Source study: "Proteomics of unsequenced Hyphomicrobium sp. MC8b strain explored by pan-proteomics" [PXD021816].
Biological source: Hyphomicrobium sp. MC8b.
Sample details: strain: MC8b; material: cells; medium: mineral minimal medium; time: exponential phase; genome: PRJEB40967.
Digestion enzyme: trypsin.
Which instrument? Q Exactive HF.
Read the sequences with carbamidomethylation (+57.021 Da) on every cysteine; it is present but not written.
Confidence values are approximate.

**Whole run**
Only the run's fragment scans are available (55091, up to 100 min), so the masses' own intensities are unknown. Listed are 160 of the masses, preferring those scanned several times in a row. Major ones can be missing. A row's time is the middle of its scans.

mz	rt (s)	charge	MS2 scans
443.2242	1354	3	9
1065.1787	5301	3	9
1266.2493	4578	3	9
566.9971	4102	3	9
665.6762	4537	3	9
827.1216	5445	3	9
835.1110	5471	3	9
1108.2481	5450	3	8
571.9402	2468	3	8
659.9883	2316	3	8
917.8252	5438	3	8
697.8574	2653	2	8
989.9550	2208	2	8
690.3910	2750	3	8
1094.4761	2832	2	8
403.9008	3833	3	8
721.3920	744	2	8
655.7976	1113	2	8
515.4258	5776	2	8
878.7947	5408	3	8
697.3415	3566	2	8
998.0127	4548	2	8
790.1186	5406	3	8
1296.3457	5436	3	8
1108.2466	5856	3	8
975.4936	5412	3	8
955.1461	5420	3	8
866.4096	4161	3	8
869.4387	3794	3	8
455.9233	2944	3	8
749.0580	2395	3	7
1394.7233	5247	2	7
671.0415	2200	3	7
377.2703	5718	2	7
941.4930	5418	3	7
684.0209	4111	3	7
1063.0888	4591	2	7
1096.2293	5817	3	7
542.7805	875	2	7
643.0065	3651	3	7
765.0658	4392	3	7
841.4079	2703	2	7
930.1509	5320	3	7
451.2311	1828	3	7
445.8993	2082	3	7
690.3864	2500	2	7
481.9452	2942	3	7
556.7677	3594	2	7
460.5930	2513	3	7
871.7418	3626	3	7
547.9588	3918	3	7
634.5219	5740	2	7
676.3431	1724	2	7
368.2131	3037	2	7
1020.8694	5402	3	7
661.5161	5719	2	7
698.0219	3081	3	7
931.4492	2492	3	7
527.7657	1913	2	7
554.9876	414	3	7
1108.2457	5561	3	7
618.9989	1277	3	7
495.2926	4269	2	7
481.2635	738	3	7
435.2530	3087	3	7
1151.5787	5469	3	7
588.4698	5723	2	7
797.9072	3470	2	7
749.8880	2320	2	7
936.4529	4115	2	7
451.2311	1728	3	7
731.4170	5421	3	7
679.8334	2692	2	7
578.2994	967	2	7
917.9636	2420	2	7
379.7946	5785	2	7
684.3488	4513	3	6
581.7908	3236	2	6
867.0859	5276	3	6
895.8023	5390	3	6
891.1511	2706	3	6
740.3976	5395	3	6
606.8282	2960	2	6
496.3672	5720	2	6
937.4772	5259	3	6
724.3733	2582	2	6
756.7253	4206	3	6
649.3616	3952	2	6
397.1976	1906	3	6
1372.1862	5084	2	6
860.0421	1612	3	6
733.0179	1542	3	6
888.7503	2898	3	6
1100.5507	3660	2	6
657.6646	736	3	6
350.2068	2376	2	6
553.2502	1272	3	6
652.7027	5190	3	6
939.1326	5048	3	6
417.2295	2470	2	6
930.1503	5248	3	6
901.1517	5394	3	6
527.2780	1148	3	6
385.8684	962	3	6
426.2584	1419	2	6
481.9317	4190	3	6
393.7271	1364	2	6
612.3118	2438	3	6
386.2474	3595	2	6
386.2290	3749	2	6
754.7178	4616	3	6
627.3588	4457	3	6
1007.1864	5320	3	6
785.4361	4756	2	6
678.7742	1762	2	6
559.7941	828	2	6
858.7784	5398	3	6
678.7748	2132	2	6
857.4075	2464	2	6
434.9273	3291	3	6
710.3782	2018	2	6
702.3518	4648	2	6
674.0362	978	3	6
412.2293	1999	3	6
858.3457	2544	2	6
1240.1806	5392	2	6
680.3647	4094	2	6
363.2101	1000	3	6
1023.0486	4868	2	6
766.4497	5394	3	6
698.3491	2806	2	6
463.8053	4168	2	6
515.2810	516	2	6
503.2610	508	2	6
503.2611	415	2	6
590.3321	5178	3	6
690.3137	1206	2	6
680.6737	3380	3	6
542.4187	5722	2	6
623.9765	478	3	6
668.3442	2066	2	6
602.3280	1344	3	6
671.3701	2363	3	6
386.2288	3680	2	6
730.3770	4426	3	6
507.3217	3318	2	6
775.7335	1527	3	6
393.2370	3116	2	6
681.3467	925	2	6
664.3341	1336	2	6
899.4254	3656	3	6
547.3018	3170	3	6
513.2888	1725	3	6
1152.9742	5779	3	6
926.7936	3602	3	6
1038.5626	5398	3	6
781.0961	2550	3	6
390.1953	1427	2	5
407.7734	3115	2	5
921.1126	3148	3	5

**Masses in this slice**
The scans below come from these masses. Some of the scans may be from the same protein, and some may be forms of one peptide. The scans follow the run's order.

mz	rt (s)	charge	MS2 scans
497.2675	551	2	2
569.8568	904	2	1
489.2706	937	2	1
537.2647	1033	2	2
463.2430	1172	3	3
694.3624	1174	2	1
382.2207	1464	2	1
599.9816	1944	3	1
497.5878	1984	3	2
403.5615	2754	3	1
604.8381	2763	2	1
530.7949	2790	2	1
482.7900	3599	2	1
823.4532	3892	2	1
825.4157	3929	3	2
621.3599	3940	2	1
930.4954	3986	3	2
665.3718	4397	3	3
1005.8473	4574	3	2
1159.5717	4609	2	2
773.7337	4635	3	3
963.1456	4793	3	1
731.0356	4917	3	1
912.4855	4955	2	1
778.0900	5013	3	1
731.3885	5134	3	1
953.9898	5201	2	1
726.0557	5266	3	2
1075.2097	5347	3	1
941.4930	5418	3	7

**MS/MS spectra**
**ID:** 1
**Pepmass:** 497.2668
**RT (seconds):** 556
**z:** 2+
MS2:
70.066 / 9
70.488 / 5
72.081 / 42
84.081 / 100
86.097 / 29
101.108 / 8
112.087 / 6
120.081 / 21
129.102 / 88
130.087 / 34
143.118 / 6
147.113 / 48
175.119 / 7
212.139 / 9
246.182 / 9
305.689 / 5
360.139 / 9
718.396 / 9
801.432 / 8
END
Proposed sequence: KM(ox)TEEIVK [90%]
Fragment annotation:
  147.113 y(1) +K
  246.182 y(2) +V
  718.396 y(6)
  129.102 y(1)-18
  130.087 y(1)-17
  801.432 y(7)-64
  212.139 b(2)-64
  101.108 a(1)
  360.139 internal-TEE
  72.081 Imm-V
  84.081 Imm-K-17
  86.097 Imm-L/I

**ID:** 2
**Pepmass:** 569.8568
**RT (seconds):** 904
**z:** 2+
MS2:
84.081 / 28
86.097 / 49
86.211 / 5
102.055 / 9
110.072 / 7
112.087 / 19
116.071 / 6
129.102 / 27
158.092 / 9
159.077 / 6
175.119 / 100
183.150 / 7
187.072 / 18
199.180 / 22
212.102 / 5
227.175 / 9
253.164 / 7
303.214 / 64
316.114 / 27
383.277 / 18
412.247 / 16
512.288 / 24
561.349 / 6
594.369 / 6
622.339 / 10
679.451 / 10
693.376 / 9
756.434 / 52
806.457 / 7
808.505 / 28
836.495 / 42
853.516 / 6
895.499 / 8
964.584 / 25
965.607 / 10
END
Proposed sequence: ILRPNIEKR [99%]
Fragment annotation:
  175.119 y(1) +R
  303.214 y(2) +K
  756.434 y(6)
  227.175 b(2) +IL
  383.277 b(3) +R
  594.369 b(5) +PN
  836.495 b(7) +IE
  964.584 b(8) +K
  158.092 y(1)-17
  895.499 y(7)-17
  199.180 a(2)
  808.505 a(7)
  561.349 precursor-17^2
  212.102 internal-PN
  84.081 Imm-K-17
  86.097 Imm-L/I
  102.055 Imm-E
  112.087 Imm-R-17

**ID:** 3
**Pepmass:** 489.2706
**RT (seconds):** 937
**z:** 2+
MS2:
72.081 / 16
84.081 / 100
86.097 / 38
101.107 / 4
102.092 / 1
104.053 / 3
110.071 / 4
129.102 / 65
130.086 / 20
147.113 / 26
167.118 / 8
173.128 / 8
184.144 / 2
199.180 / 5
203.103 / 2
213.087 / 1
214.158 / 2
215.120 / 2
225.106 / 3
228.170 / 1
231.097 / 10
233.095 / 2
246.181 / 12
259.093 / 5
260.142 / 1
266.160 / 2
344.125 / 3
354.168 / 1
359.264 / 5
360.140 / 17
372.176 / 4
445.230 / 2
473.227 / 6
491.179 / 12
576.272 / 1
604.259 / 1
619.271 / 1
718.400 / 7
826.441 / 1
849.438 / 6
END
Compared with scan 1, this peptide measures about 15.99 Da lighter. Shared peaks include that scan's y(1), y(2) and y(6).
Proposed sequence: KMTEEIVK [99%]
Fragment annotation:
  147.113 y(1) +K
  246.181 y(2) +V
  359.264 y(3) +I
  718.400 y(6) +TEE
  849.438 y(7) +M
  260.142 b(2) +KM
  619.271 b(5) +TEE
  129.102 y(1)-18
  130.086 y(1)-17
  228.170 y(2)-18
  101.107 a(1)
  354.168 internal-EEI-18
  360.140 internal-TEE
  372.176 internal-EEI
  473.227 internal-TEEI
  491.179 internal-MTEE
  72.081 Imm-V
  84.081 Imm-K-17
  86.097 Imm-L/I
  104.053 Imm-M

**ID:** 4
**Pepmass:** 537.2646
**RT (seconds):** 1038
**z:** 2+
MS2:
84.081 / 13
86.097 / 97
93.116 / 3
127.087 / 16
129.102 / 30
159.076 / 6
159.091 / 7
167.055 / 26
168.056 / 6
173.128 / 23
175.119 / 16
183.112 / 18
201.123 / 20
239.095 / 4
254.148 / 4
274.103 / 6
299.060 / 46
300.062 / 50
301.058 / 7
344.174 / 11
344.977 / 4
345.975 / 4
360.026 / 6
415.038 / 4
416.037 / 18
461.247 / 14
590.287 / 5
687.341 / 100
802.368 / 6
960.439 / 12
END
Proposed sequence: not identified

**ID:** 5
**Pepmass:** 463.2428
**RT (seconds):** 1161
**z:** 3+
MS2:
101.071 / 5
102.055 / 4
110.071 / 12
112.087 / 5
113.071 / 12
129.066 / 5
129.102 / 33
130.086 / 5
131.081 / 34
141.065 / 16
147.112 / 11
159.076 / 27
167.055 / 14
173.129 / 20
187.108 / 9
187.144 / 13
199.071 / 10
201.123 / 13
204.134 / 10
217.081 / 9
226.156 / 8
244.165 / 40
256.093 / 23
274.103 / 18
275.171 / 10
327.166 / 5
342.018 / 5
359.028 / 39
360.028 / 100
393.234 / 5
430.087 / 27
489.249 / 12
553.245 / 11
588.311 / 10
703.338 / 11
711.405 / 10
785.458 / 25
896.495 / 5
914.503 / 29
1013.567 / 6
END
Proposed sequence: TGDTVEGQIRSPK [99%]
Fragment annotation:
  147.112 y(1) +K
  244.165 y(2) +P
  785.458 y(7)
  393.234 y(7)^2
  914.503 y(8) +E
  1013.567 y(9) +V
  159.076 b(2) +TG
  274.103 b(3) +D
  129.102 y(1)-18
  130.086 y(1)-17
  226.156 y(2)-18
  896.495 y(8)-18
  141.065 b(2)-18
  256.093 b(3)-18
  131.081 a(2)
  101.071 Imm-Q
  102.055 Imm-E
  112.087 Imm-R-17

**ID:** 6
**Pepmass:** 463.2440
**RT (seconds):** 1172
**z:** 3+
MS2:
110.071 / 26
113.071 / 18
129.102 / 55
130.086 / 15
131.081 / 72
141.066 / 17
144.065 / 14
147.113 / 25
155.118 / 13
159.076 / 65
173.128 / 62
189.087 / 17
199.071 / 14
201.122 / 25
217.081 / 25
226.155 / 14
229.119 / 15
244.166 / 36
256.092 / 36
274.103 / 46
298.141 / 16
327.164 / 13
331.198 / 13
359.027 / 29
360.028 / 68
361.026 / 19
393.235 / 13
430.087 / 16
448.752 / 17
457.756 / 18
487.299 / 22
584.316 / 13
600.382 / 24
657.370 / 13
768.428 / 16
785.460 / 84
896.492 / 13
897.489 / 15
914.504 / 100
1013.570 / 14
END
Same precursor as scan 5 and at about the same time. Recurring here: scan 5's b(2), b(3), y(1), y(2), y(7), y(7)^2, y(8) and y(9).
Proposed sequence: TGDTVEGQIRSPK [99%]
Fragment annotation:
  147.113 y(1) +K
  244.166 y(2) +P
  331.198 y(3) +S
  487.299 y(4) +R
  600.382 y(5) +I
  785.460 y(7) +GQ
  393.235 y(7)^2
  914.504 y(8) +E
  457.756 y(8)^2
  1013.570 y(9) +V
  159.076 b(2) +TG
  274.103 b(3) +D
  129.102 y(1)-18
  130.086 y(1)-17
  226.155 y(2)-18
  896.492 y(8)-18
  448.752 y(8)-18^2
  141.066 b(2)-18
  256.092 b(3)-18
  131.081 a(2)
  173.128 internal-TV-28
  189.087 internal-DT-28
  199.071 internal-DT-18
  201.122 internal-TV
  217.081 internal-DT
  229.119 internal-VE

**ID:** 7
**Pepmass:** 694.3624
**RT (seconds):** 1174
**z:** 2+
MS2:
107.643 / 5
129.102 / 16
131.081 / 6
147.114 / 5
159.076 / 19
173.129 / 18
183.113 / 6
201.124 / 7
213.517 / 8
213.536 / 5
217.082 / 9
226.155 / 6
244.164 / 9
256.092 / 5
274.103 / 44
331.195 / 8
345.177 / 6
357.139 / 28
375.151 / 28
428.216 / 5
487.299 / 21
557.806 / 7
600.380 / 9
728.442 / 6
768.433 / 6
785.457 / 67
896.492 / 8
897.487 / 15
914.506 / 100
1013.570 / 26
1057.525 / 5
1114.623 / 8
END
Same neutral mass as scan 6, at another charge and at about the same time. The peaks in common include scan 6's y(1), y(2), y(3), y(4), y(5), y(7), y(8) and y(9).
Proposed sequence: TGDTVEGQIRSPK [99%]
Fragment annotation:
  147.114 y(1) +K
  244.164 y(2) +P
  331.195 y(3) +S
  487.299 y(4) +R
  600.380 y(5) +I
  728.442 y(6) +Q
  785.457 y(7) +G
  914.506 y(8) +E
  1013.570 y(9) +V
  1114.623 y(10) +T
  557.806 y(10)^2
  159.076 b(2) +TG
  274.103 b(3) +D
  375.151 b(4) +T
  1057.525 b(10)
  129.102 y(1)-18
  226.155 y(2)-18
  768.433 y(7)-17
  896.492 y(8)-18
  897.487 y(8)-17
  256.092 b(3)-18
  357.139 b(4)-18
  131.081 a(2)
  173.129 internal-TV-28
  183.113 internal-TV-18
  201.124 internal-TV
  217.082 internal-DT
  428.216 internal-EGQI

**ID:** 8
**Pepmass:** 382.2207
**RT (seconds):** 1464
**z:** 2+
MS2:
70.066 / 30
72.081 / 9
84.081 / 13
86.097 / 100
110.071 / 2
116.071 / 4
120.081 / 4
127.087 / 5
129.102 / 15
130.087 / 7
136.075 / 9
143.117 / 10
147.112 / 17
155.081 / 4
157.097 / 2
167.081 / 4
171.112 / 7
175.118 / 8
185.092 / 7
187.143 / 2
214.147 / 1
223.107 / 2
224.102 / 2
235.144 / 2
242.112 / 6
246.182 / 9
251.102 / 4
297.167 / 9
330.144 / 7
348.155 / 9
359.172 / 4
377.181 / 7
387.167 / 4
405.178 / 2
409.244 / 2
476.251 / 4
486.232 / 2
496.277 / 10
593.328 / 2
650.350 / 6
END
Proposed sequence: LGPSYVK [99%]
Fragment annotation:
  147.112 y(1) +K
  246.182 y(2) +V
  409.244 y(3) +Y
  496.277 y(4) +S
  593.328 y(5) +P
  297.167 y(5)^2
  650.350 y(6) +G
  171.112 b(2) +LG
  129.102 y(1)-18
  130.087 y(1)-17
  143.117 a(2)
  127.087 internal-GP-28
  155.081 internal-GP
  157.097 internal-PS-28
  167.081 internal-PS-18
  185.092 internal-PS
  223.107 internal-SY-28
  224.102 internal-GPS-18
  242.112 internal-GPS
  251.102 internal-SY
  330.144 internal-PSY-18
  348.155 internal-PSY
  405.178 internal-GPSY
  70.066 Imm-P
  72.081 Imm-V
  84.081 Imm-K-17
  86.097 Imm-L/I
  136.075 Imm-Y

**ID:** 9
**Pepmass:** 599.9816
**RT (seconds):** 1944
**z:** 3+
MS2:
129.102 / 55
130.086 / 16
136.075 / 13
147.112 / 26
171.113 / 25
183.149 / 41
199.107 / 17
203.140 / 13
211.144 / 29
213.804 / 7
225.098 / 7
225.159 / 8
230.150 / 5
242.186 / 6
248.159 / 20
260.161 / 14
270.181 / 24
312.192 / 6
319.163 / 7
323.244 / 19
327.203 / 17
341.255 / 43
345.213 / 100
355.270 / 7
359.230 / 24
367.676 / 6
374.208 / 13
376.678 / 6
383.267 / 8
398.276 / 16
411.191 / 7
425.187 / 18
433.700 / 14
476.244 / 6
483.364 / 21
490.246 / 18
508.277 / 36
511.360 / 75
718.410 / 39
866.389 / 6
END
Proposed sequence: HKSHFDNLTPLYPTK [99%]
Fragment annotation:
  147.112 y(1) +K
  248.159 y(2) +T
  345.213 y(3) +P
  508.277 y(4) +Y
  718.410 y(6) +PL
  490.246 b(4)
  319.163 b(5)^2 +F
  376.678 b(6)^2 +D
  866.389 b(7) +N
  433.700 b(7)^2
  129.102 y(1)-18
  130.086 y(1)-17
  230.150 y(2)-18
  327.203 y(3)-18
  367.676 b(6)-18^2
  425.187 b(7)-17^2
  171.113 internal-TP-28
  183.149 internal-PL-28
  199.107 internal-TP
  211.144 internal-PL
  225.098 internal-SH
  312.192 internal-LTP
  374.208 internal-PLY
  136.075 Imm-Y

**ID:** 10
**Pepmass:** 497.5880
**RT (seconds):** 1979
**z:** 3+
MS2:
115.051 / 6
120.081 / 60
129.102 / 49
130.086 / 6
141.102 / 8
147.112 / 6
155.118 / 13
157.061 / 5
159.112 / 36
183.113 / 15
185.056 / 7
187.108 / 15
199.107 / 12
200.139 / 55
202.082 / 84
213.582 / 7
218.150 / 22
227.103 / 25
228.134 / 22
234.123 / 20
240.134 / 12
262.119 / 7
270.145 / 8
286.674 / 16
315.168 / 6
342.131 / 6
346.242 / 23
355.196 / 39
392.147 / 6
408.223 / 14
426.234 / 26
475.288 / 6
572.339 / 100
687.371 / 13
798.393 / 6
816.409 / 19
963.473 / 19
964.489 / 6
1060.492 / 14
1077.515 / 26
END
Proposed sequence: VSNINFEDPEKAK [99%]
Fragment annotation:
  147.112 y(1) +K
  218.150 y(2) +A
  346.242 y(3) +K
  475.288 y(4) +E
  572.339 y(5) +P
  286.674 y(5)^2
  687.371 y(6) +D
  816.409 y(7) +E
  963.473 y(8) +F
  1077.515 y(9) +N
  187.108 b(2) +VS
  129.102 y(1)-18
  130.086 y(1)-17
  200.139 y(2)-18
  798.393 y(7)-18
  1060.492 y(9)-17
  159.112 a(2)
  199.107 internal-PE-28
  202.082 internal-SN
  227.103 internal-PE
  228.134 internal-NI
  234.123 internal-NF-28
  262.119 internal-NF
  315.168 internal-SNI
  342.131 internal-EDP
  355.196 internal-PEK
  392.147 internal-FED
  426.234 internal-PEKA
  120.081 Imm-F

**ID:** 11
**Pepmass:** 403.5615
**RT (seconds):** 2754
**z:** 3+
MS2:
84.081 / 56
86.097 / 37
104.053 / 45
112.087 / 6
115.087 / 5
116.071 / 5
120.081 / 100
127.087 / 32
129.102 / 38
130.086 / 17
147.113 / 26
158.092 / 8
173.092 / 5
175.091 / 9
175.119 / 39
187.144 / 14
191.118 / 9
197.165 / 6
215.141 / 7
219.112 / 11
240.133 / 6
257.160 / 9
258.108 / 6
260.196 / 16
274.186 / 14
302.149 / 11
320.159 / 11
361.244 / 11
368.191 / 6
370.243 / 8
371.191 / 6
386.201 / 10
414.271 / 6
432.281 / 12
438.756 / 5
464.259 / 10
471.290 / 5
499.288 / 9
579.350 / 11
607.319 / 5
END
Proposed sequence: KQELMFATLK [99%]
Fragment annotation:
  147.113 y(1) +K
  260.196 y(2) +L
  361.244 y(3) +T
  432.281 y(4) +A
  579.350 y(5) +F
  257.160 b(2) +KQ
  386.201 b(3) +E
  499.288 b(4) +L
  129.102 y(1)-18
  130.086 y(1)-17
  414.271 y(4)-18
  240.133 b(2)-17
  120.081 b(2)-18^2
  368.191 b(3)-18
  471.290 a(4)
  173.092 internal-AT
  187.144 internal-TL-28
  191.118 internal-FA-28
  215.141 internal-TL
  219.112 internal-FA
  258.108 internal-QE
  302.149 internal-FAT-18
  320.159 internal-FAT
  371.191 internal-QEL
  84.081 Imm-K-17
  86.097 Imm-L/I
  104.053 Imm-M

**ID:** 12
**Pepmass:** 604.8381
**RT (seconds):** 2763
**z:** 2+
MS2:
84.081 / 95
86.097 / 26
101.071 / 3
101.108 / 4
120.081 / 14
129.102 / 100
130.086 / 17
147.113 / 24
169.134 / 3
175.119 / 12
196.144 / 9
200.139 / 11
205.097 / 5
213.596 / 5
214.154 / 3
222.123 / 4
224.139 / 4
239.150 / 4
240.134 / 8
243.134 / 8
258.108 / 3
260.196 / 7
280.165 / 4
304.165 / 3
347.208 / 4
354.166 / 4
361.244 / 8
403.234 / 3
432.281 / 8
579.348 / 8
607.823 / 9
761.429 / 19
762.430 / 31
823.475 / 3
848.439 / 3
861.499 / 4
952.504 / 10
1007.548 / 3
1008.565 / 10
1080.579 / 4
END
Same neutral mass as scan 11, in a different charge state and at about the same time. Shared peaks include scan 11's y(1), y(2), y(3), y(4) and y(5).
Proposed sequence: KQELMFATLK [99%]
Fragment annotation:
  147.113 y(1) +K
  260.196 y(2) +L
  361.244 y(3) +T
  432.281 y(4) +A
  579.348 y(5) +F
  823.475 y(7) +LM
  952.504 y(8) +E
  1080.579 y(9) +Q
  848.439 b(7)
  129.102 y(1)-18
  130.086 y(1)-17
  403.234 y(7)-18^2
  239.150 b(2)-18
  240.134 b(2)-17
  101.108 a(1)
  84.081 Imm-K-17
  86.097 Imm-L/I
  101.071 Imm-Q
  120.081 Imm-F

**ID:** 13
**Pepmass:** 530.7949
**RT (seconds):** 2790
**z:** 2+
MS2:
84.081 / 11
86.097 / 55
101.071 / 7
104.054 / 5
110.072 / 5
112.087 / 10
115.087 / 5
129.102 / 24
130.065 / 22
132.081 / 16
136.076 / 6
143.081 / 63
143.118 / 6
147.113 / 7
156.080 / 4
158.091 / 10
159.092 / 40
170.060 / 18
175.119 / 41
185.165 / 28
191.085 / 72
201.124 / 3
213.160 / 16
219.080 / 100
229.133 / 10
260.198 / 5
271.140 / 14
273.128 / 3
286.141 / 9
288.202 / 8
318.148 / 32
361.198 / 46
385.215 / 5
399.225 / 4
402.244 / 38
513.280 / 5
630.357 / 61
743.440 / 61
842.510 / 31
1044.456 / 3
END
Proposed sequence: SMVIVEGVAR [99%]
Fragment annotation:
  175.119 y(1) +R
  402.244 y(4) +GVA
  630.357 y(6) +VE
  743.440 y(7) +I
  842.510 y(8) +V
  219.080 b(2) +SM
  318.148 b(3) +V
  158.091 y(1)-17
  385.215 y(4)-17
  513.280 y(5)-18
  191.085 a(2)
  185.165 internal-VI-28
  213.160 internal-VI
  286.141 internal-VEG
  399.225 internal-IVEG
  86.097 Imm-L/I
  104.054 Imm-M
  112.087 Imm-R-17

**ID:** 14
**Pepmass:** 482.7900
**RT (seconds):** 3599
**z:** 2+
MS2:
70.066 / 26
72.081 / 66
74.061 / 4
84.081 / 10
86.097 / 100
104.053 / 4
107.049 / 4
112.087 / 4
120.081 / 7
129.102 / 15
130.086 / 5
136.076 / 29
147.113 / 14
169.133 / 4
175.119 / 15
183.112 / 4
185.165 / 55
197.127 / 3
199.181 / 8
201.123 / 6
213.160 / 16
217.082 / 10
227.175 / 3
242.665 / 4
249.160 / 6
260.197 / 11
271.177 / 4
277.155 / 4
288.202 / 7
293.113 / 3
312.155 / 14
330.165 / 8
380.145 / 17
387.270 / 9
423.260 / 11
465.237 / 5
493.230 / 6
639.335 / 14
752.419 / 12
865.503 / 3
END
Proposed sequence: VLLSEYLK [99%]
Fragment annotation:
  147.113 y(1) +K
  260.197 y(2) +L
  423.260 y(3) +Y
  639.335 y(5) +SE
  752.419 y(6) +L
  865.503 y(7) +L
  213.160 b(2) +VL
  129.102 y(1)-18
  130.086 y(1)-17
  185.165 a(2)
  183.112 internal-LS-18
  199.181 internal-LL-28
  201.123 internal-LS
  217.082 internal-SE
  227.175 internal-LL
  249.160 internal-YL-28
  277.155 internal-YL
  293.113 internal-EY
  312.155 internal-LSE-18
  330.165 internal-LSE
  380.145 internal-SEY
  493.230 internal-LSEY
  72.081 Imm-V
  84.081 Imm-K-17
  86.097 Imm-L/I
  136.076 Imm-Y

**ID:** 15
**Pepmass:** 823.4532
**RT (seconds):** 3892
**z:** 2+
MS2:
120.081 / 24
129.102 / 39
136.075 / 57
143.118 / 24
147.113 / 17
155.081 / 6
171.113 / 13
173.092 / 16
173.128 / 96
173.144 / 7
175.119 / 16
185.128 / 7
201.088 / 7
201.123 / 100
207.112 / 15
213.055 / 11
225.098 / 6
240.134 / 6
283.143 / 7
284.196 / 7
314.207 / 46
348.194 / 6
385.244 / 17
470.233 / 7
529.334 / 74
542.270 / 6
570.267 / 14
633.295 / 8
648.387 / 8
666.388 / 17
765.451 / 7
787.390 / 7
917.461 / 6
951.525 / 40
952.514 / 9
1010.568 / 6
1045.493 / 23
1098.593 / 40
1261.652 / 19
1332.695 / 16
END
Proposed sequence: TVLAYFGEVHPATLK [99%]
Fragment annotation:
  147.113 y(1) +K
  529.334 y(5)
  666.388 y(6) +H
  951.525 y(9) +GEV
  1098.593 y(10) +F
  1261.652 y(11) +Y
  1332.695 y(12) +A
  201.123 b(2) +TV
  314.207 b(3) +L
  385.244 b(4) +A
  129.102 y(1)-18
  648.387 y(6)-18
  173.128 a(2)
  155.081 internal-AT-18
  173.092 internal-AT
  185.128 internal-LA
  284.196 internal-VLA
  348.194 internal-LAY
  120.081 Imm-F
  136.075 Imm-Y

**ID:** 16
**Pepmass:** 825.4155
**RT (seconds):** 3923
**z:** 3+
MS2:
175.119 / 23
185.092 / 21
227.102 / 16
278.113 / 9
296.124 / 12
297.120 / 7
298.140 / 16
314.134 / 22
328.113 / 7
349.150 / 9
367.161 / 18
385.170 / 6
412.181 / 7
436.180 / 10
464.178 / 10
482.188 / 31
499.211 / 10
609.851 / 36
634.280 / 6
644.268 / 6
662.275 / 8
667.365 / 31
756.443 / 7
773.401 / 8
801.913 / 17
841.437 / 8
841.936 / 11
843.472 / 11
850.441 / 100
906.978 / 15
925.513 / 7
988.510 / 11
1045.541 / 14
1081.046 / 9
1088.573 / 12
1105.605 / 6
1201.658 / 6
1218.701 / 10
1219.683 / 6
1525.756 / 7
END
Proposed sequence: SPEANYLPGPDDIYVSPSQIRR [99%]
Fragment annotation:
  175.119 y(1) +R
  756.443 y(6)
  843.472 y(7) +S
  1105.605 y(9) +YV
  1218.701 y(10) +I
  609.851 y(10)^2
  667.365 y(11)^2 +D
  773.401 y(13)^2 +PD
  801.913 y(14)^2 +G
  850.441 y(15)^2 +P
  906.978 y(16)^2 +L
  988.510 y(17)^2 +Y
  1045.541 y(18)^2 +N
  1081.046 y(19)^2 +A
  185.092 b(2) +SP
  314.134 b(3) +E
  385.170 b(4) +A
  499.211 b(5) +N
  662.275 b(6) +Y
  925.513 y(8)-17
  1088.573 y(9)-17
  1201.658 y(10)-17
  841.437 y(15)-18^2
  841.936 y(15)-17^2
  296.124 b(3)-18
  367.161 b(4)-18
  482.188 b(5)-17
  644.268 b(6)-18
  634.280 a(6)
  227.102 internal-PE
  278.113 internal-NY
  298.140 internal-PEA
  328.113 internal-PDD
  349.150 internal-ANY
  412.181 internal-PEAN

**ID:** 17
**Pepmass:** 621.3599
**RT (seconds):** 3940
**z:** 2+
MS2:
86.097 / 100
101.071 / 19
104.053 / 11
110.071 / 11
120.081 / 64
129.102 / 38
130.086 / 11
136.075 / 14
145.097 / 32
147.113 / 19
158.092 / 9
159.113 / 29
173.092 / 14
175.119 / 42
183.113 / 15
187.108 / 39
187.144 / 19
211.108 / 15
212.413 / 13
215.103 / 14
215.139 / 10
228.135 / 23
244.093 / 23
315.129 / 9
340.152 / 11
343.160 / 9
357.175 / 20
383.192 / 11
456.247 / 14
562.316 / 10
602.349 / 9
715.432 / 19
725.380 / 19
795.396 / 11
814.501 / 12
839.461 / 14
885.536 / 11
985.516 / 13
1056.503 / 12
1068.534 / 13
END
Proposed sequence: LNEQVLADVIK [50%]
Fragment annotation:
  147.113 y(1) +K
  885.536 y(8)
  228.135 b(2) +LN
  357.175 b(3) +E
  129.102 y(1)-18
  130.086 y(1)-17
  211.108 b(2)-17
  340.152 b(3)-17
  86.097 Imm-L/I
  101.071 Imm-Q

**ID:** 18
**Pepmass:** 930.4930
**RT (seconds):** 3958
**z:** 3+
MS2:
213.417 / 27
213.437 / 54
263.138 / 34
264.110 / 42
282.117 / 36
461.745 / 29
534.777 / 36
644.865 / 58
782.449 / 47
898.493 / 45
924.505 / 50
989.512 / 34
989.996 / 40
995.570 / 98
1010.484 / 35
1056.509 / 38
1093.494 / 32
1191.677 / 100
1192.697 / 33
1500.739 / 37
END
Proposed sequence: ALGGKLEDHFVEFGPPVAAASIAQVHK as its M+1 isotope [60%]
Fragment annotation:
  782.449 y(7)
  924.505 y(9) +AA
  995.570 y(10) +A
  1191.677 y(12) +PV
  644.865 y(13)^2 +P
  534.777 b(10)^2
  1500.739 b(14)

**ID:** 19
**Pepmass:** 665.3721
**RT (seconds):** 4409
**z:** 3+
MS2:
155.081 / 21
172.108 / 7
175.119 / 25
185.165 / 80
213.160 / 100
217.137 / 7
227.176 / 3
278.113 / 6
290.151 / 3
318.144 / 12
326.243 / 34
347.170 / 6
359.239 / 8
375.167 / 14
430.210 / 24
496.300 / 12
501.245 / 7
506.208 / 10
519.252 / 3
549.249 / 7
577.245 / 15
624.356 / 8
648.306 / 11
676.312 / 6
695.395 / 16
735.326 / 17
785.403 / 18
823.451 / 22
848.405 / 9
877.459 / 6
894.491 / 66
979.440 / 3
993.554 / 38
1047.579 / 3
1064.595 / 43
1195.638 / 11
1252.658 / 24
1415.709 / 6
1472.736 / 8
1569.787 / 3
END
Proposed sequence: VIIVPGYGMAVAQAQHALR [99%]
Fragment annotation:
  175.119 y(1) +R
  359.239 y(3) +AL
  496.300 y(4) +H
  624.356 y(5) +Q
  695.395 y(6) +A
  823.451 y(7) +Q
  894.491 y(8) +A
  993.554 y(9) +V
  1064.595 y(10) +A
  1195.638 y(11) +M
  1252.658 y(12) +G
  1415.709 y(13) +Y
  1472.736 y(14) +G
  1569.787 y(15) +P
  785.403 y(15)^2
  213.160 b(2) +VI
  326.243 b(3) +I
  877.459 y(8)-17
  1047.579 y(10)-17
  185.165 a(2)
  155.081 internal-PG
  227.176 internal-II
  278.113 internal-GYG
  318.144 internal-PGY
  375.167 internal-PGYG
  506.208 internal-PGYGM
  577.245 internal-PGYGMA

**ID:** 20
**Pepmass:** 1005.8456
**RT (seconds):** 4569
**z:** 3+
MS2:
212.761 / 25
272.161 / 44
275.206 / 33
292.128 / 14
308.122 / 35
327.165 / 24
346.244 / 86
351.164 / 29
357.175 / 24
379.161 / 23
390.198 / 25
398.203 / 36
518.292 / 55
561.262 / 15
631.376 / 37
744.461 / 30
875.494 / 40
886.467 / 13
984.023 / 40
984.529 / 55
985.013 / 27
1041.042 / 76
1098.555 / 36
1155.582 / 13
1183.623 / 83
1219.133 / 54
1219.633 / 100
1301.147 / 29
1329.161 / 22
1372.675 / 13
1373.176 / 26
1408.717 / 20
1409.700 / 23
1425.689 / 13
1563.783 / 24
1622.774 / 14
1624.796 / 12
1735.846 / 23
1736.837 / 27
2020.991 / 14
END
Proposed sequence: no reliable match

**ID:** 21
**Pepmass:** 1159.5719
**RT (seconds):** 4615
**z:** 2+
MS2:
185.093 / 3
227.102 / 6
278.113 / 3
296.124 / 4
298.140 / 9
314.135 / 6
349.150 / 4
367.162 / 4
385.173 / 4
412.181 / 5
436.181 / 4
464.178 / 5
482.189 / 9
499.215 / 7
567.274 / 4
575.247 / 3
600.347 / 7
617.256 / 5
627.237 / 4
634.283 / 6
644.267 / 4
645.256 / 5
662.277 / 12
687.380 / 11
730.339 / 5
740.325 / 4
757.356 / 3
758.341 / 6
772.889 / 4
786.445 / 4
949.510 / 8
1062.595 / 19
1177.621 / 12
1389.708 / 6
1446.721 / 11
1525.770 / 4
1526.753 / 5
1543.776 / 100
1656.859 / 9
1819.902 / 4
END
Relative to scan 16, this peptide measures about 156.10 Da lighter. Recurring here: that scan's b(2), b(3), b(4), b(5) and b(6). Moved by the same mass: that scan's y(6) to 600.347 (y(5) here), y(7) to 687.380 (y(6) here), y(9) to 949.510 (y(8) here), y(10) to 1062.595 (y(9) here).
Proposed sequence: SPEANYLPGPDDIYVSPSQIR [99%]
Fragment annotation:
  600.347 y(5)
  687.380 y(6) +S
  786.445 y(7) +V
  949.510 y(8) +Y
  1062.595 y(9) +I
  1177.621 y(10) +D
  1389.708 y(12) +PD
  1446.721 y(13) +G
  1543.776 y(14) +P
  1656.859 y(15) +L
  185.093 b(2) +SP
  314.135 b(3) +E
  385.173 b(4) +A
  499.215 b(5) +N
  662.277 b(6) +Y
  1525.770 y(14)-18
  1526.753 y(14)-17
  296.124 b(3)-18
  367.162 b(4)-18
  482.189 b(5)-17
  644.267 b(6)-18
  645.256 b(6)-17
  757.356 b(7)-18
  758.341 b(7)-17
  634.283 a(6)
  227.102 internal-PE
  278.113 internal-NY
  298.140 internal-PEA
  349.150 internal-ANY
  412.181 internal-PEAN
  575.247 internal-PEANY

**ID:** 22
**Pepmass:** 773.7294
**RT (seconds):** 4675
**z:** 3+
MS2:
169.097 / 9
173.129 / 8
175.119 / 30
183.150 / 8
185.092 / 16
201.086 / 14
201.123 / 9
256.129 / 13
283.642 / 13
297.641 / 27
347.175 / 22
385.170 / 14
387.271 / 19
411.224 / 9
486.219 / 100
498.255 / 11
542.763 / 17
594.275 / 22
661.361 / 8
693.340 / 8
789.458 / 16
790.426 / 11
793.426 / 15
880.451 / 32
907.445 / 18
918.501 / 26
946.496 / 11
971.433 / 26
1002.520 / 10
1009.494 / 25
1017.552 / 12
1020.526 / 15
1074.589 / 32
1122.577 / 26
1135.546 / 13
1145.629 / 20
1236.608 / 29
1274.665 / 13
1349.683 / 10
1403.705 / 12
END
Proposed sequence: SPAELVTFAEEAGVENASTLRK [99%]
Fragment annotation:
  789.458 y(7)
  918.501 y(8) +E
  1017.552 y(9) +V
  1074.589 y(10) +G
  1145.629 y(11) +A
  1274.665 y(12) +E
  1403.705 y(13) +E
  185.092 b(2) +SP
  256.129 b(3) +A
  385.170 b(4) +E
  498.255 b(5) +L
  411.224 internal-PAEL

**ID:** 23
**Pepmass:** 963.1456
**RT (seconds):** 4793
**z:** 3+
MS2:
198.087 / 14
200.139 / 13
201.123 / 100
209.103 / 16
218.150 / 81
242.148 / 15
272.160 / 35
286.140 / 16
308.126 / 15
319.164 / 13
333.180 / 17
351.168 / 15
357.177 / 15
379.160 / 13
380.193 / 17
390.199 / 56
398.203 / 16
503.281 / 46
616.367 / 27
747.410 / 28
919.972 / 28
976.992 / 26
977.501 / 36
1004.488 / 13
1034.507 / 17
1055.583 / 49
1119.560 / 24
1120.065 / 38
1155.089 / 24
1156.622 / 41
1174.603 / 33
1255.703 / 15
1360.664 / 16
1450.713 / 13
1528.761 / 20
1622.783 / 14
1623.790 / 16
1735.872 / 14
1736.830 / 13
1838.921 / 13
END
Proposed sequence: no confident match

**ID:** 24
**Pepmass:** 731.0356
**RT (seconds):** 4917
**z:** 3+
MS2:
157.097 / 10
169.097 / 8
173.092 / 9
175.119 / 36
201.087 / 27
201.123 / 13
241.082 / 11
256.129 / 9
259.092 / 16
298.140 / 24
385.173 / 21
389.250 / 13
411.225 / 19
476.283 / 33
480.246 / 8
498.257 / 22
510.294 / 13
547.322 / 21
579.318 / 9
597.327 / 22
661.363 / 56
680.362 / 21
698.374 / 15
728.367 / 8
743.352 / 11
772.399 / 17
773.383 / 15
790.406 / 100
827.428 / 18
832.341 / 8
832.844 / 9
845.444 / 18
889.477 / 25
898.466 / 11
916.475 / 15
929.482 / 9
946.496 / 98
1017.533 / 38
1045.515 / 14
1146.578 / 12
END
Against scan 22, this peptide measures about 128.08 Da lighter. The peaks in common include scan 22's b(3), b(4) and b(5). Moved by the same mass: that scan's y(7) to 661.363 (y(6) here), y(8) to 790.406 (y(7) here), y(9) to 889.477 (y(8) here), y(10) to 946.496 (y(9) here), y(11) to 1017.533 (y(10) here).
Proposed sequence: SPAELVTFAEEAGVENASTLR [99%]
Fragment annotation:
  175.119 y(1) +R
  389.250 y(3) +TL
  476.283 y(4) +S
  547.322 y(5) +A
  661.363 y(6) +N
  790.406 y(7) +E
  889.477 y(8) +V
  946.496 y(9) +G
  1017.533 y(10) +A
  1146.578 y(11) +E
  256.129 b(3) +SPA
  385.173 b(4) +E
  498.257 b(5) +L
  597.327 b(6) +V
  698.374 b(7) +T
  845.444 b(8) +F
  916.475 b(9) +A
  1045.515 b(10) +E
  772.399 y(7)-18
  773.383 y(7)-17
  929.482 y(9)-17
  480.246 b(5)-18
  579.318 b(6)-18
  680.362 b(7)-18
  827.428 b(8)-18
  898.466 b(9)-18
  157.097 a(2)
  169.097 internal-PA
  173.092 internal-AE-28
  201.087 internal-AE
  201.123 internal-VT
  241.082 internal-EE-18
  259.092 internal-EE
  298.140 internal-PAE
  411.225 internal-PAEL
  510.294 internal-PAELV

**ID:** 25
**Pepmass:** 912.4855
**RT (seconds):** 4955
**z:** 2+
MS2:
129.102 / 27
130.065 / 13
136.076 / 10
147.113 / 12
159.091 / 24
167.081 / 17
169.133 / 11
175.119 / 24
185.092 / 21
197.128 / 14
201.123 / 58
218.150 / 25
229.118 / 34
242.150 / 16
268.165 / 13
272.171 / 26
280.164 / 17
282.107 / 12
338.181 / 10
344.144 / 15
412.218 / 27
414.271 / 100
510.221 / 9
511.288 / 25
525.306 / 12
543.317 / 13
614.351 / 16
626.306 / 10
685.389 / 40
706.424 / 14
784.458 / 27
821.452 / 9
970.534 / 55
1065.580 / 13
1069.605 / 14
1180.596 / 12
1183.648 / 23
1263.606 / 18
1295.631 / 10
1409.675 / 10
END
Proposed sequence: DLDPSLNVWVAAEPVAK [99%]
Fragment annotation:
  147.113 y(1) +K
  218.150 y(2) +A
  414.271 y(4) +PV
  543.317 y(5) +E
  614.351 y(6) +A
  685.389 y(7) +A
  784.458 y(8) +V
  970.534 y(9) +W
  1069.605 y(10) +V
  1183.648 y(11) +N
  229.118 b(2) +DL
  344.144 b(3) +D
  129.102 y(1)-18
  525.306 y(5)-18
  510.221 b(5)-18
  201.123 a(2)
  167.081 internal-PS-18
  169.133 internal-PV-28
  185.092 internal-PS
  197.128 internal-PV
  242.150 internal-VAA
  268.165 internal-PVA
  412.218 internal-PSLN
  511.288 internal-PSLNV
  159.091 Imm-W
Likely interfering peptide: AGGVMNDDMIDAYIALR, charge 2, m/z 912.94; its peaks: y(1) 175.119, y(6) 706.424, y(7) 821.452, y(9) 1065.580, y(10) 1180.596, y(11) 1295.631, y(12) 1409.675

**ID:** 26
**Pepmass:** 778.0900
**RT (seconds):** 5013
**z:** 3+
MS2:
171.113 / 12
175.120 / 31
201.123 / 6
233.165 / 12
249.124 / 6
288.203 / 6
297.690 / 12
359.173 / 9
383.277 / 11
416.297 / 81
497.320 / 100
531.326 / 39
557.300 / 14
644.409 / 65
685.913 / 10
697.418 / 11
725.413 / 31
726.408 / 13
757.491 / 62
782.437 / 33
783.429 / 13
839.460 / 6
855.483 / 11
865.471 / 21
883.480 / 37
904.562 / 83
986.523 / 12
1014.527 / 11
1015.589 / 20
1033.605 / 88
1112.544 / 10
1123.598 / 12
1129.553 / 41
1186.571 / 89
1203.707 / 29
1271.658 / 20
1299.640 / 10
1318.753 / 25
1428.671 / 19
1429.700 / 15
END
Proposed sequence: RILNPMGTMDGIEFLIDKLR [99%]
Fragment annotation:
  175.120 y(1) +R
  288.203 y(2) +L
  416.297 y(3) +K
  531.326 y(4) +D
  644.409 y(5) +I
  757.491 y(6) +L
  904.562 y(7) +F
  1033.605 y(8) +E
  1203.707 y(10) +GI
  1318.753 y(11) +D
  383.277 b(3) +RIL
  497.320 b(4) +N
  297.690 b(5)^2 +P
  725.413 b(6) +M
  782.437 b(7) +G
  883.480 b(8) +T
  1014.527 b(9) +M
  1129.553 b(10) +D
  1186.571 b(11) +G
  1299.640 b(12) +I
  1015.589 y(8)-18
  865.471 b(8)-18
  697.418 a(6)
  855.483 a(8)
  986.523 a(9)
  1271.658 a(12)
  171.113 internal-GI

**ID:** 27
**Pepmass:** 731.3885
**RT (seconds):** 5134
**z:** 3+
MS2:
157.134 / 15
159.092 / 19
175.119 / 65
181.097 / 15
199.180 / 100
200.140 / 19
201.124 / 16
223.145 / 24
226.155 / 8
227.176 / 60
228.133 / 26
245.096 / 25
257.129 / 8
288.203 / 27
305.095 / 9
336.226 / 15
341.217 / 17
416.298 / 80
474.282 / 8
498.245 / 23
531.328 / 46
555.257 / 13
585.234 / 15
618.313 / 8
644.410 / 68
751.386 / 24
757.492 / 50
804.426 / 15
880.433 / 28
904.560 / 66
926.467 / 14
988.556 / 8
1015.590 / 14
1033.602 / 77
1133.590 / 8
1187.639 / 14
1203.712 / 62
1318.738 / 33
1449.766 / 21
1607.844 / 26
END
Relative to scan 26, this peptide measures about 140.10 Da lighter. Recurring here: that scan's y(3), y(4), y(5), y(6), y(7), y(8), y(10) and y(11).
Proposed sequence: ILNPM(ox)GTMDGIEFLIDKLR [99%]
Fragment annotation:
  175.119 y(1) +R
  288.203 y(2) +L
  416.298 y(3) +K
  531.328 y(4) +D
  644.410 y(5) +I
  757.492 y(6) +L
  904.560 y(7) +F
  1033.602 y(8) +E
  1203.712 y(10) +GI
  1318.738 y(11) +D
  1449.766 y(12) +M
  1607.844 y(14) +GT
  804.426 y(14)^2
  926.467 y(16)^2 +PM(ox)
  227.176 b(2) +IL
  341.217 b(3) +N
  200.140 y(3)-17^2
  1015.590 y(8)-18
  199.180 a(2)
  228.133 internal-LN
  245.096 internal-PM(ox)

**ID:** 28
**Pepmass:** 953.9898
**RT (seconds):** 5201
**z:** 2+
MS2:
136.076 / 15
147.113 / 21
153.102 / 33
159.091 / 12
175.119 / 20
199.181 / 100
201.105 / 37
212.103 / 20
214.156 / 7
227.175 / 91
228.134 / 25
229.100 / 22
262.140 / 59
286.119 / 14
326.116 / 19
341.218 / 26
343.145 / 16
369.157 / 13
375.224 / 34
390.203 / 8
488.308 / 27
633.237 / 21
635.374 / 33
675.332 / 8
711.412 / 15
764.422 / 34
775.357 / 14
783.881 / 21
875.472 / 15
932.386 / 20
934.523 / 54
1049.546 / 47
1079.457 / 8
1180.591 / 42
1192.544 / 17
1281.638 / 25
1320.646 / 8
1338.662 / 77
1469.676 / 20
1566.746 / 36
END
Compared with scan 27, the neutral mass is about 285.18 Da lighter. The peaks in common include that scan's b(2) and b(3). Moved by the same mass, divided by the ion's charge: that scan's y(16)^2 to 783.881 (y(14)^2 here).
Proposed sequence: ILNPMGTMDGIEFLIDK [99%]
Fragment annotation:
  147.113 y(1) +K
  262.140 y(2) +D
  375.224 y(3) +I
  488.308 y(4) +L
  635.374 y(5) +F
  764.422 y(6) +E
  934.523 y(8) +GI
  1049.546 y(9) +D
  1180.591 y(10) +M
  1281.638 y(11) +T
  1338.662 y(12) +G
  1566.746 y(14) +PM
  783.881 y(14)^2
  227.175 b(2) +IL
  341.218 b(3) +N
  1320.646 y(12)-18
  199.181 a(2)
  201.105 internal-PM-28
  212.103 internal-NP
  228.134 internal-LN
  229.100 internal-PM
  343.145 internal-NPM
  390.203 internal-IEF
  633.237 internal-PMGTMD

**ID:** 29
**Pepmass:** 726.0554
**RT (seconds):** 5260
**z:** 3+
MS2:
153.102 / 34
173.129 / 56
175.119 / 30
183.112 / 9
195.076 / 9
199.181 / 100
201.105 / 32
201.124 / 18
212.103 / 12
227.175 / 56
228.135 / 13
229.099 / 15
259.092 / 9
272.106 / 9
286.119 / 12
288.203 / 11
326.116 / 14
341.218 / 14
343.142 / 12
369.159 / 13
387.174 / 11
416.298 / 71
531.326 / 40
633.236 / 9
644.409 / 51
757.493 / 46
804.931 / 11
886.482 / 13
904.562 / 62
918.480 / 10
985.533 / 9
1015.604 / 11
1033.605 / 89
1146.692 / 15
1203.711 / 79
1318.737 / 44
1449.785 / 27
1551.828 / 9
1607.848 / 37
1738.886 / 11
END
Relative to scan 27, the neutral mass is about 16.00 Da lighter. Shared peaks include that scan's y(5), y(6), y(7), y(8), y(10), y(11), y(12) and y(14). Shifted by that mass, divided by the ion's charge: that scan's y(16)^2 to 918.480.
Proposed sequence: ILNPMGTMDGIEFLIDKLR [99%]
Fragment annotation:
  175.119 y(1) +R
  288.203 y(2) +L
  416.298 y(3) +K
  531.326 y(4) +D
  644.409 y(5) +I
  757.493 y(6) +L
  904.562 y(7) +F
  1033.605 y(8) +E
  1146.692 y(9) +I
  1203.711 y(10) +G
  1318.737 y(11) +D
  1449.785 y(12) +M
  1607.848 y(14) +GT
  1738.886 y(15) +M
  918.480 y(16)^2 +P
  227.175 b(2) +IL
  341.218 b(3) +N
  199.181 a(2)
  201.105 internal-PM-28
  212.103 internal-NP
  228.135 internal-LN
  229.099 internal-PM
  343.142 internal-NPM
  633.236 internal-PMGTMD

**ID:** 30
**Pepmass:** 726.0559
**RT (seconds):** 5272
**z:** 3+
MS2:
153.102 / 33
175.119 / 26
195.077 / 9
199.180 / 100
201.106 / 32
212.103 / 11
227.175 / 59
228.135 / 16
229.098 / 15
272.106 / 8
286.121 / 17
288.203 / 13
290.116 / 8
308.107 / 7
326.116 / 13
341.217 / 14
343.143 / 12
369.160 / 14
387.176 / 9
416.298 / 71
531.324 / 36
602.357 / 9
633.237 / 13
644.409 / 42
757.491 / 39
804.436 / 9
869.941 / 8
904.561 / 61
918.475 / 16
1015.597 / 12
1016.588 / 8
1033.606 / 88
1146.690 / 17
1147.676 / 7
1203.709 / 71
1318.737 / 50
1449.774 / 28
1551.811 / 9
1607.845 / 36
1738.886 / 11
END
The same precursor as scan 29 and at about the same time. Recurring here: that scan's y(8), y(9), y(10), y(11), y(12), y(14), y(15) and y(16)^2.
Proposed sequence: ILNPMGTMDGIEFLIDKLR [99%]
Fragment annotation:
  175.119 y(1) +R
  288.203 y(2) +L
  416.298 y(3) +K
  531.324 y(4) +D
  644.409 y(5) +I
  757.491 y(6) +L
  904.561 y(7) +F
  1033.606 y(8) +E
  1146.690 y(9) +I
  1203.709 y(10) +G
  602.357 y(10)^2
  1318.737 y(11) +D
  1449.774 y(12) +M
  1607.845 y(14) +GT
  1738.886 y(15) +M
  869.941 y(15)^2
  918.475 y(16)^2 +P
  227.175 b(2) +IL
  341.217 b(3) +N
  1015.597 y(8)-18
  199.180 a(2)
  201.106 internal-PM-28
  212.103 internal-NP
  228.135 internal-LN
  229.098 internal-PM
  272.106 internal-MGT-18
  286.121 internal-PMG
  290.116 internal-MGT
  343.143 internal-NPM
  633.237 internal-PMGTMD

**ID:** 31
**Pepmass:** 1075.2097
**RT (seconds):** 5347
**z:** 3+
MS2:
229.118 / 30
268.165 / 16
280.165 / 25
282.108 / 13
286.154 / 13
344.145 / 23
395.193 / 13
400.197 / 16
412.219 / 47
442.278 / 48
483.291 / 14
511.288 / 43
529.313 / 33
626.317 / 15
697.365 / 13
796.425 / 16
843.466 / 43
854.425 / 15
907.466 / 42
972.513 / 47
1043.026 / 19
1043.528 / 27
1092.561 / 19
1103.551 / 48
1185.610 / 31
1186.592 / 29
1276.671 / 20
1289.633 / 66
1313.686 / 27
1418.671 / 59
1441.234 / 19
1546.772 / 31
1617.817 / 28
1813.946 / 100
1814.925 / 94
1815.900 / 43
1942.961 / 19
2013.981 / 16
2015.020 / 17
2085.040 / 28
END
Relative to scan 25, the neutral mass is about 1399.65 Da heavier. Recurring here: that scan's b(2) and b(3). Shifted by that mass: scan 25's y(1) to 1546.772 (y(13) here), y(2) to 1617.817 (y(14) here), y(4) to 1813.946 (y(16) here), y(5) to 1942.961 (y(17) here), y(7) to 2085.040 (y(19) here).
Proposed sequence: DLDPSLNVWVAAEPVAKEWM(ox)EANLSPLGR [98%]
Fragment annotation:
  442.278 y(4)
  529.313 y(5) +S
  1103.551 y(10)
  1289.633 y(11) +W
  1418.671 y(12) +E
  1546.772 y(13) +K
  1617.817 y(14) +A
  1813.946 y(16) +PV
  907.466 y(16)^2
  1942.961 y(17) +E
  2085.040 y(19) +AA
  1043.026 y(19)^2
  1092.561 y(20)^2 +V
  1185.610 y(21)^2 +W
  229.118 b(2) +DL
  344.145 b(3) +D
  854.425 b(8)
  268.165 internal-PVA
  286.154 internal-VW
  400.197 internal-NVW
  412.219 internal-PSLN
  511.288 internal-PSLNV
  697.365 internal-PSLNVW
  1043.528 y(19)^2+i

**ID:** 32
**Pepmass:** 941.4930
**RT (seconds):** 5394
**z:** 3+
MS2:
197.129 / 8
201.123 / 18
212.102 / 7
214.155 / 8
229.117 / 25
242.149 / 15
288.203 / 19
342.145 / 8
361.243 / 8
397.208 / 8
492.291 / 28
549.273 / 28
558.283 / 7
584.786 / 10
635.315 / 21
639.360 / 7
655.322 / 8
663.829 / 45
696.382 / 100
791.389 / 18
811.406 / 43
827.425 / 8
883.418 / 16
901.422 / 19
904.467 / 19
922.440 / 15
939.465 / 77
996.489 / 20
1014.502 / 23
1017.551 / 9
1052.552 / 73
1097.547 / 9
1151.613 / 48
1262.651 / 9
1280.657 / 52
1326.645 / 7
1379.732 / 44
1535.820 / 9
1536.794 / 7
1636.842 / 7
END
Proposed sequence: QLATQETEITATGVVEVLQDGFGFLR [99%]
Fragment annotation:
  288.203 y(2) +LR
  492.291 y(4) +GF
  639.360 y(5) +F
  696.382 y(6) +G
  811.406 y(7) +D
  939.465 y(8) +Q
  1052.552 y(9) +L
  1151.613 y(10) +V
  1280.657 y(11) +E
  1379.732 y(12) +V
  1535.820 y(14) +GV
  1636.842 y(15) +T
  242.149 b(2) +QL
  901.422 b(8)
  1014.502 b(9) +I
  922.440 y(8)-17
  1262.651 y(11)-18
  397.208 b(4)-17
  883.418 b(8)-18
  996.489 b(9)-18
  1097.547 b(10)-18
  1326.645 b(13)-18
  214.155 a(2)
  201.123 internal-VE-28
  229.117 internal-VE

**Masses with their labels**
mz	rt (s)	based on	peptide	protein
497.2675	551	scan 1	KM(ox)TEEIVK	NAD(P) transhydrogenase subunit beta (A0A1I7MWV9)
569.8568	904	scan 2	ILRPNIEKR	2-polyprenylphenol 6-hydroxylase (N0B8V4)
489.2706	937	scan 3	KMTEEIVK	NAD(P) transhydrogenase subunit beta (A0A1I7MWV9)
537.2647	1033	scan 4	unknown	-
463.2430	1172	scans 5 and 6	TGDTVEGQIRSPK	rho
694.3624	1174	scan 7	TGDTVEGQIRSPK	rho
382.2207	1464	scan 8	LGPSYVK	2-polyprenylphenol 6-hydroxylase (N0B8V4)
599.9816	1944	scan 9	HKSHFDNLTPLYPTK	rho
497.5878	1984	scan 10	VSNINFEDPEKAK	rho
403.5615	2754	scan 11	KQELMFATLK	rho
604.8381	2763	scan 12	KQELMFATLK	rho
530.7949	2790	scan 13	SMVIVEGVAR	2-polyprenylphenol 6-hydroxylase (N0B8V4)
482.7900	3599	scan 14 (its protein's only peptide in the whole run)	VLLSEYLK	Uncharacterized SAM-binding protein YcdF, DUF218 family (A0A1I7NQ18) (rests on one peptide)
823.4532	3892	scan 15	TVLAYFGEVHPATLK	-
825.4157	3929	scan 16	SPEANYLPGPDDIYVSPSQIRR	rho
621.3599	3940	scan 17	LNEQVLADVIK (uncertain)	-
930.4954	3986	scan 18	ALGGKLEDHFVEFGPPVAAASIAQVHK as its M+1 isotope (uncertain)	2-polyprenylphenol 6-hydroxylase (N0B8V4), if the peptide is right
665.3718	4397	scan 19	VIIVPGYGMAVAQAQHALR	NAD(P) transhydrogenase subunit beta (A0A1I7MWV9)
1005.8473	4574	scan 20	unknown	-
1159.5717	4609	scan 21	SPEANYLPGPDDIYVSPSQIR	rho
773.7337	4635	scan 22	SPAELVTFAEEAGVENASTLRK	a variant or close relative of rho
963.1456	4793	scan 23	unknown	-
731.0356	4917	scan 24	SPAELVTFAEEAGVENASTLR	a variant or close relative of rho
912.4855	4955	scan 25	DLDPSLNVWVAAEPVAK	a variant or close relative of 2-polyprenylphenol 6-hydroxylase (N0B8V4)
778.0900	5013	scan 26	RILNPMGTMDGIEFLIDKLR	a variant or close relative of rho
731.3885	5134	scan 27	ILNPM(ox)GTMDGIEFLIDKLR	a variant or close relative of rho
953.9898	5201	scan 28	ILNPMGTMDGIEFLIDK	a variant or close relative of rho
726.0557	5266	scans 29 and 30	ILNPMGTMDGIEFLIDKLR	a variant or close relative of rho
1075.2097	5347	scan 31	DLDPSLNVWVAAEPVAKEWM(ox)EANLSPLGR	a variant or close relative of 2-polyprenylphenol 6-hydroxylase (N0B8V4)
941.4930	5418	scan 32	QLATQETEITATGVVEVLQDGFGFLR	rho

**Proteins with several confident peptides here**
- Scans 1, 3 and 19: 2 peptides of NAD(P) transhydrogenase subunit beta (SAMN04488557_0615, A0A1I7MWV9, Hyphomicrobium facile). These scans cover residues 317-335 and 461-468 of its 472 residues.
- Scans 2, 8, 13, 25 and 31: 5 peptides of 2-polyprenylphenol 6-hydroxylase (HYPDE_41813, N0B8V4, Hyphomicrobium denitrificans) or of its close relatives. Scan 18 may belong here too.
- Scans 5, 6, 7, 9, 10, 11, 12, 16, 21, 22, 24, 26, 27, 28, 29, 30 and 32: 12 peptides of Transcription termination factor Rho (rho, N0BBI6, Hyphomicrobium denitrificans) or of its close relatives.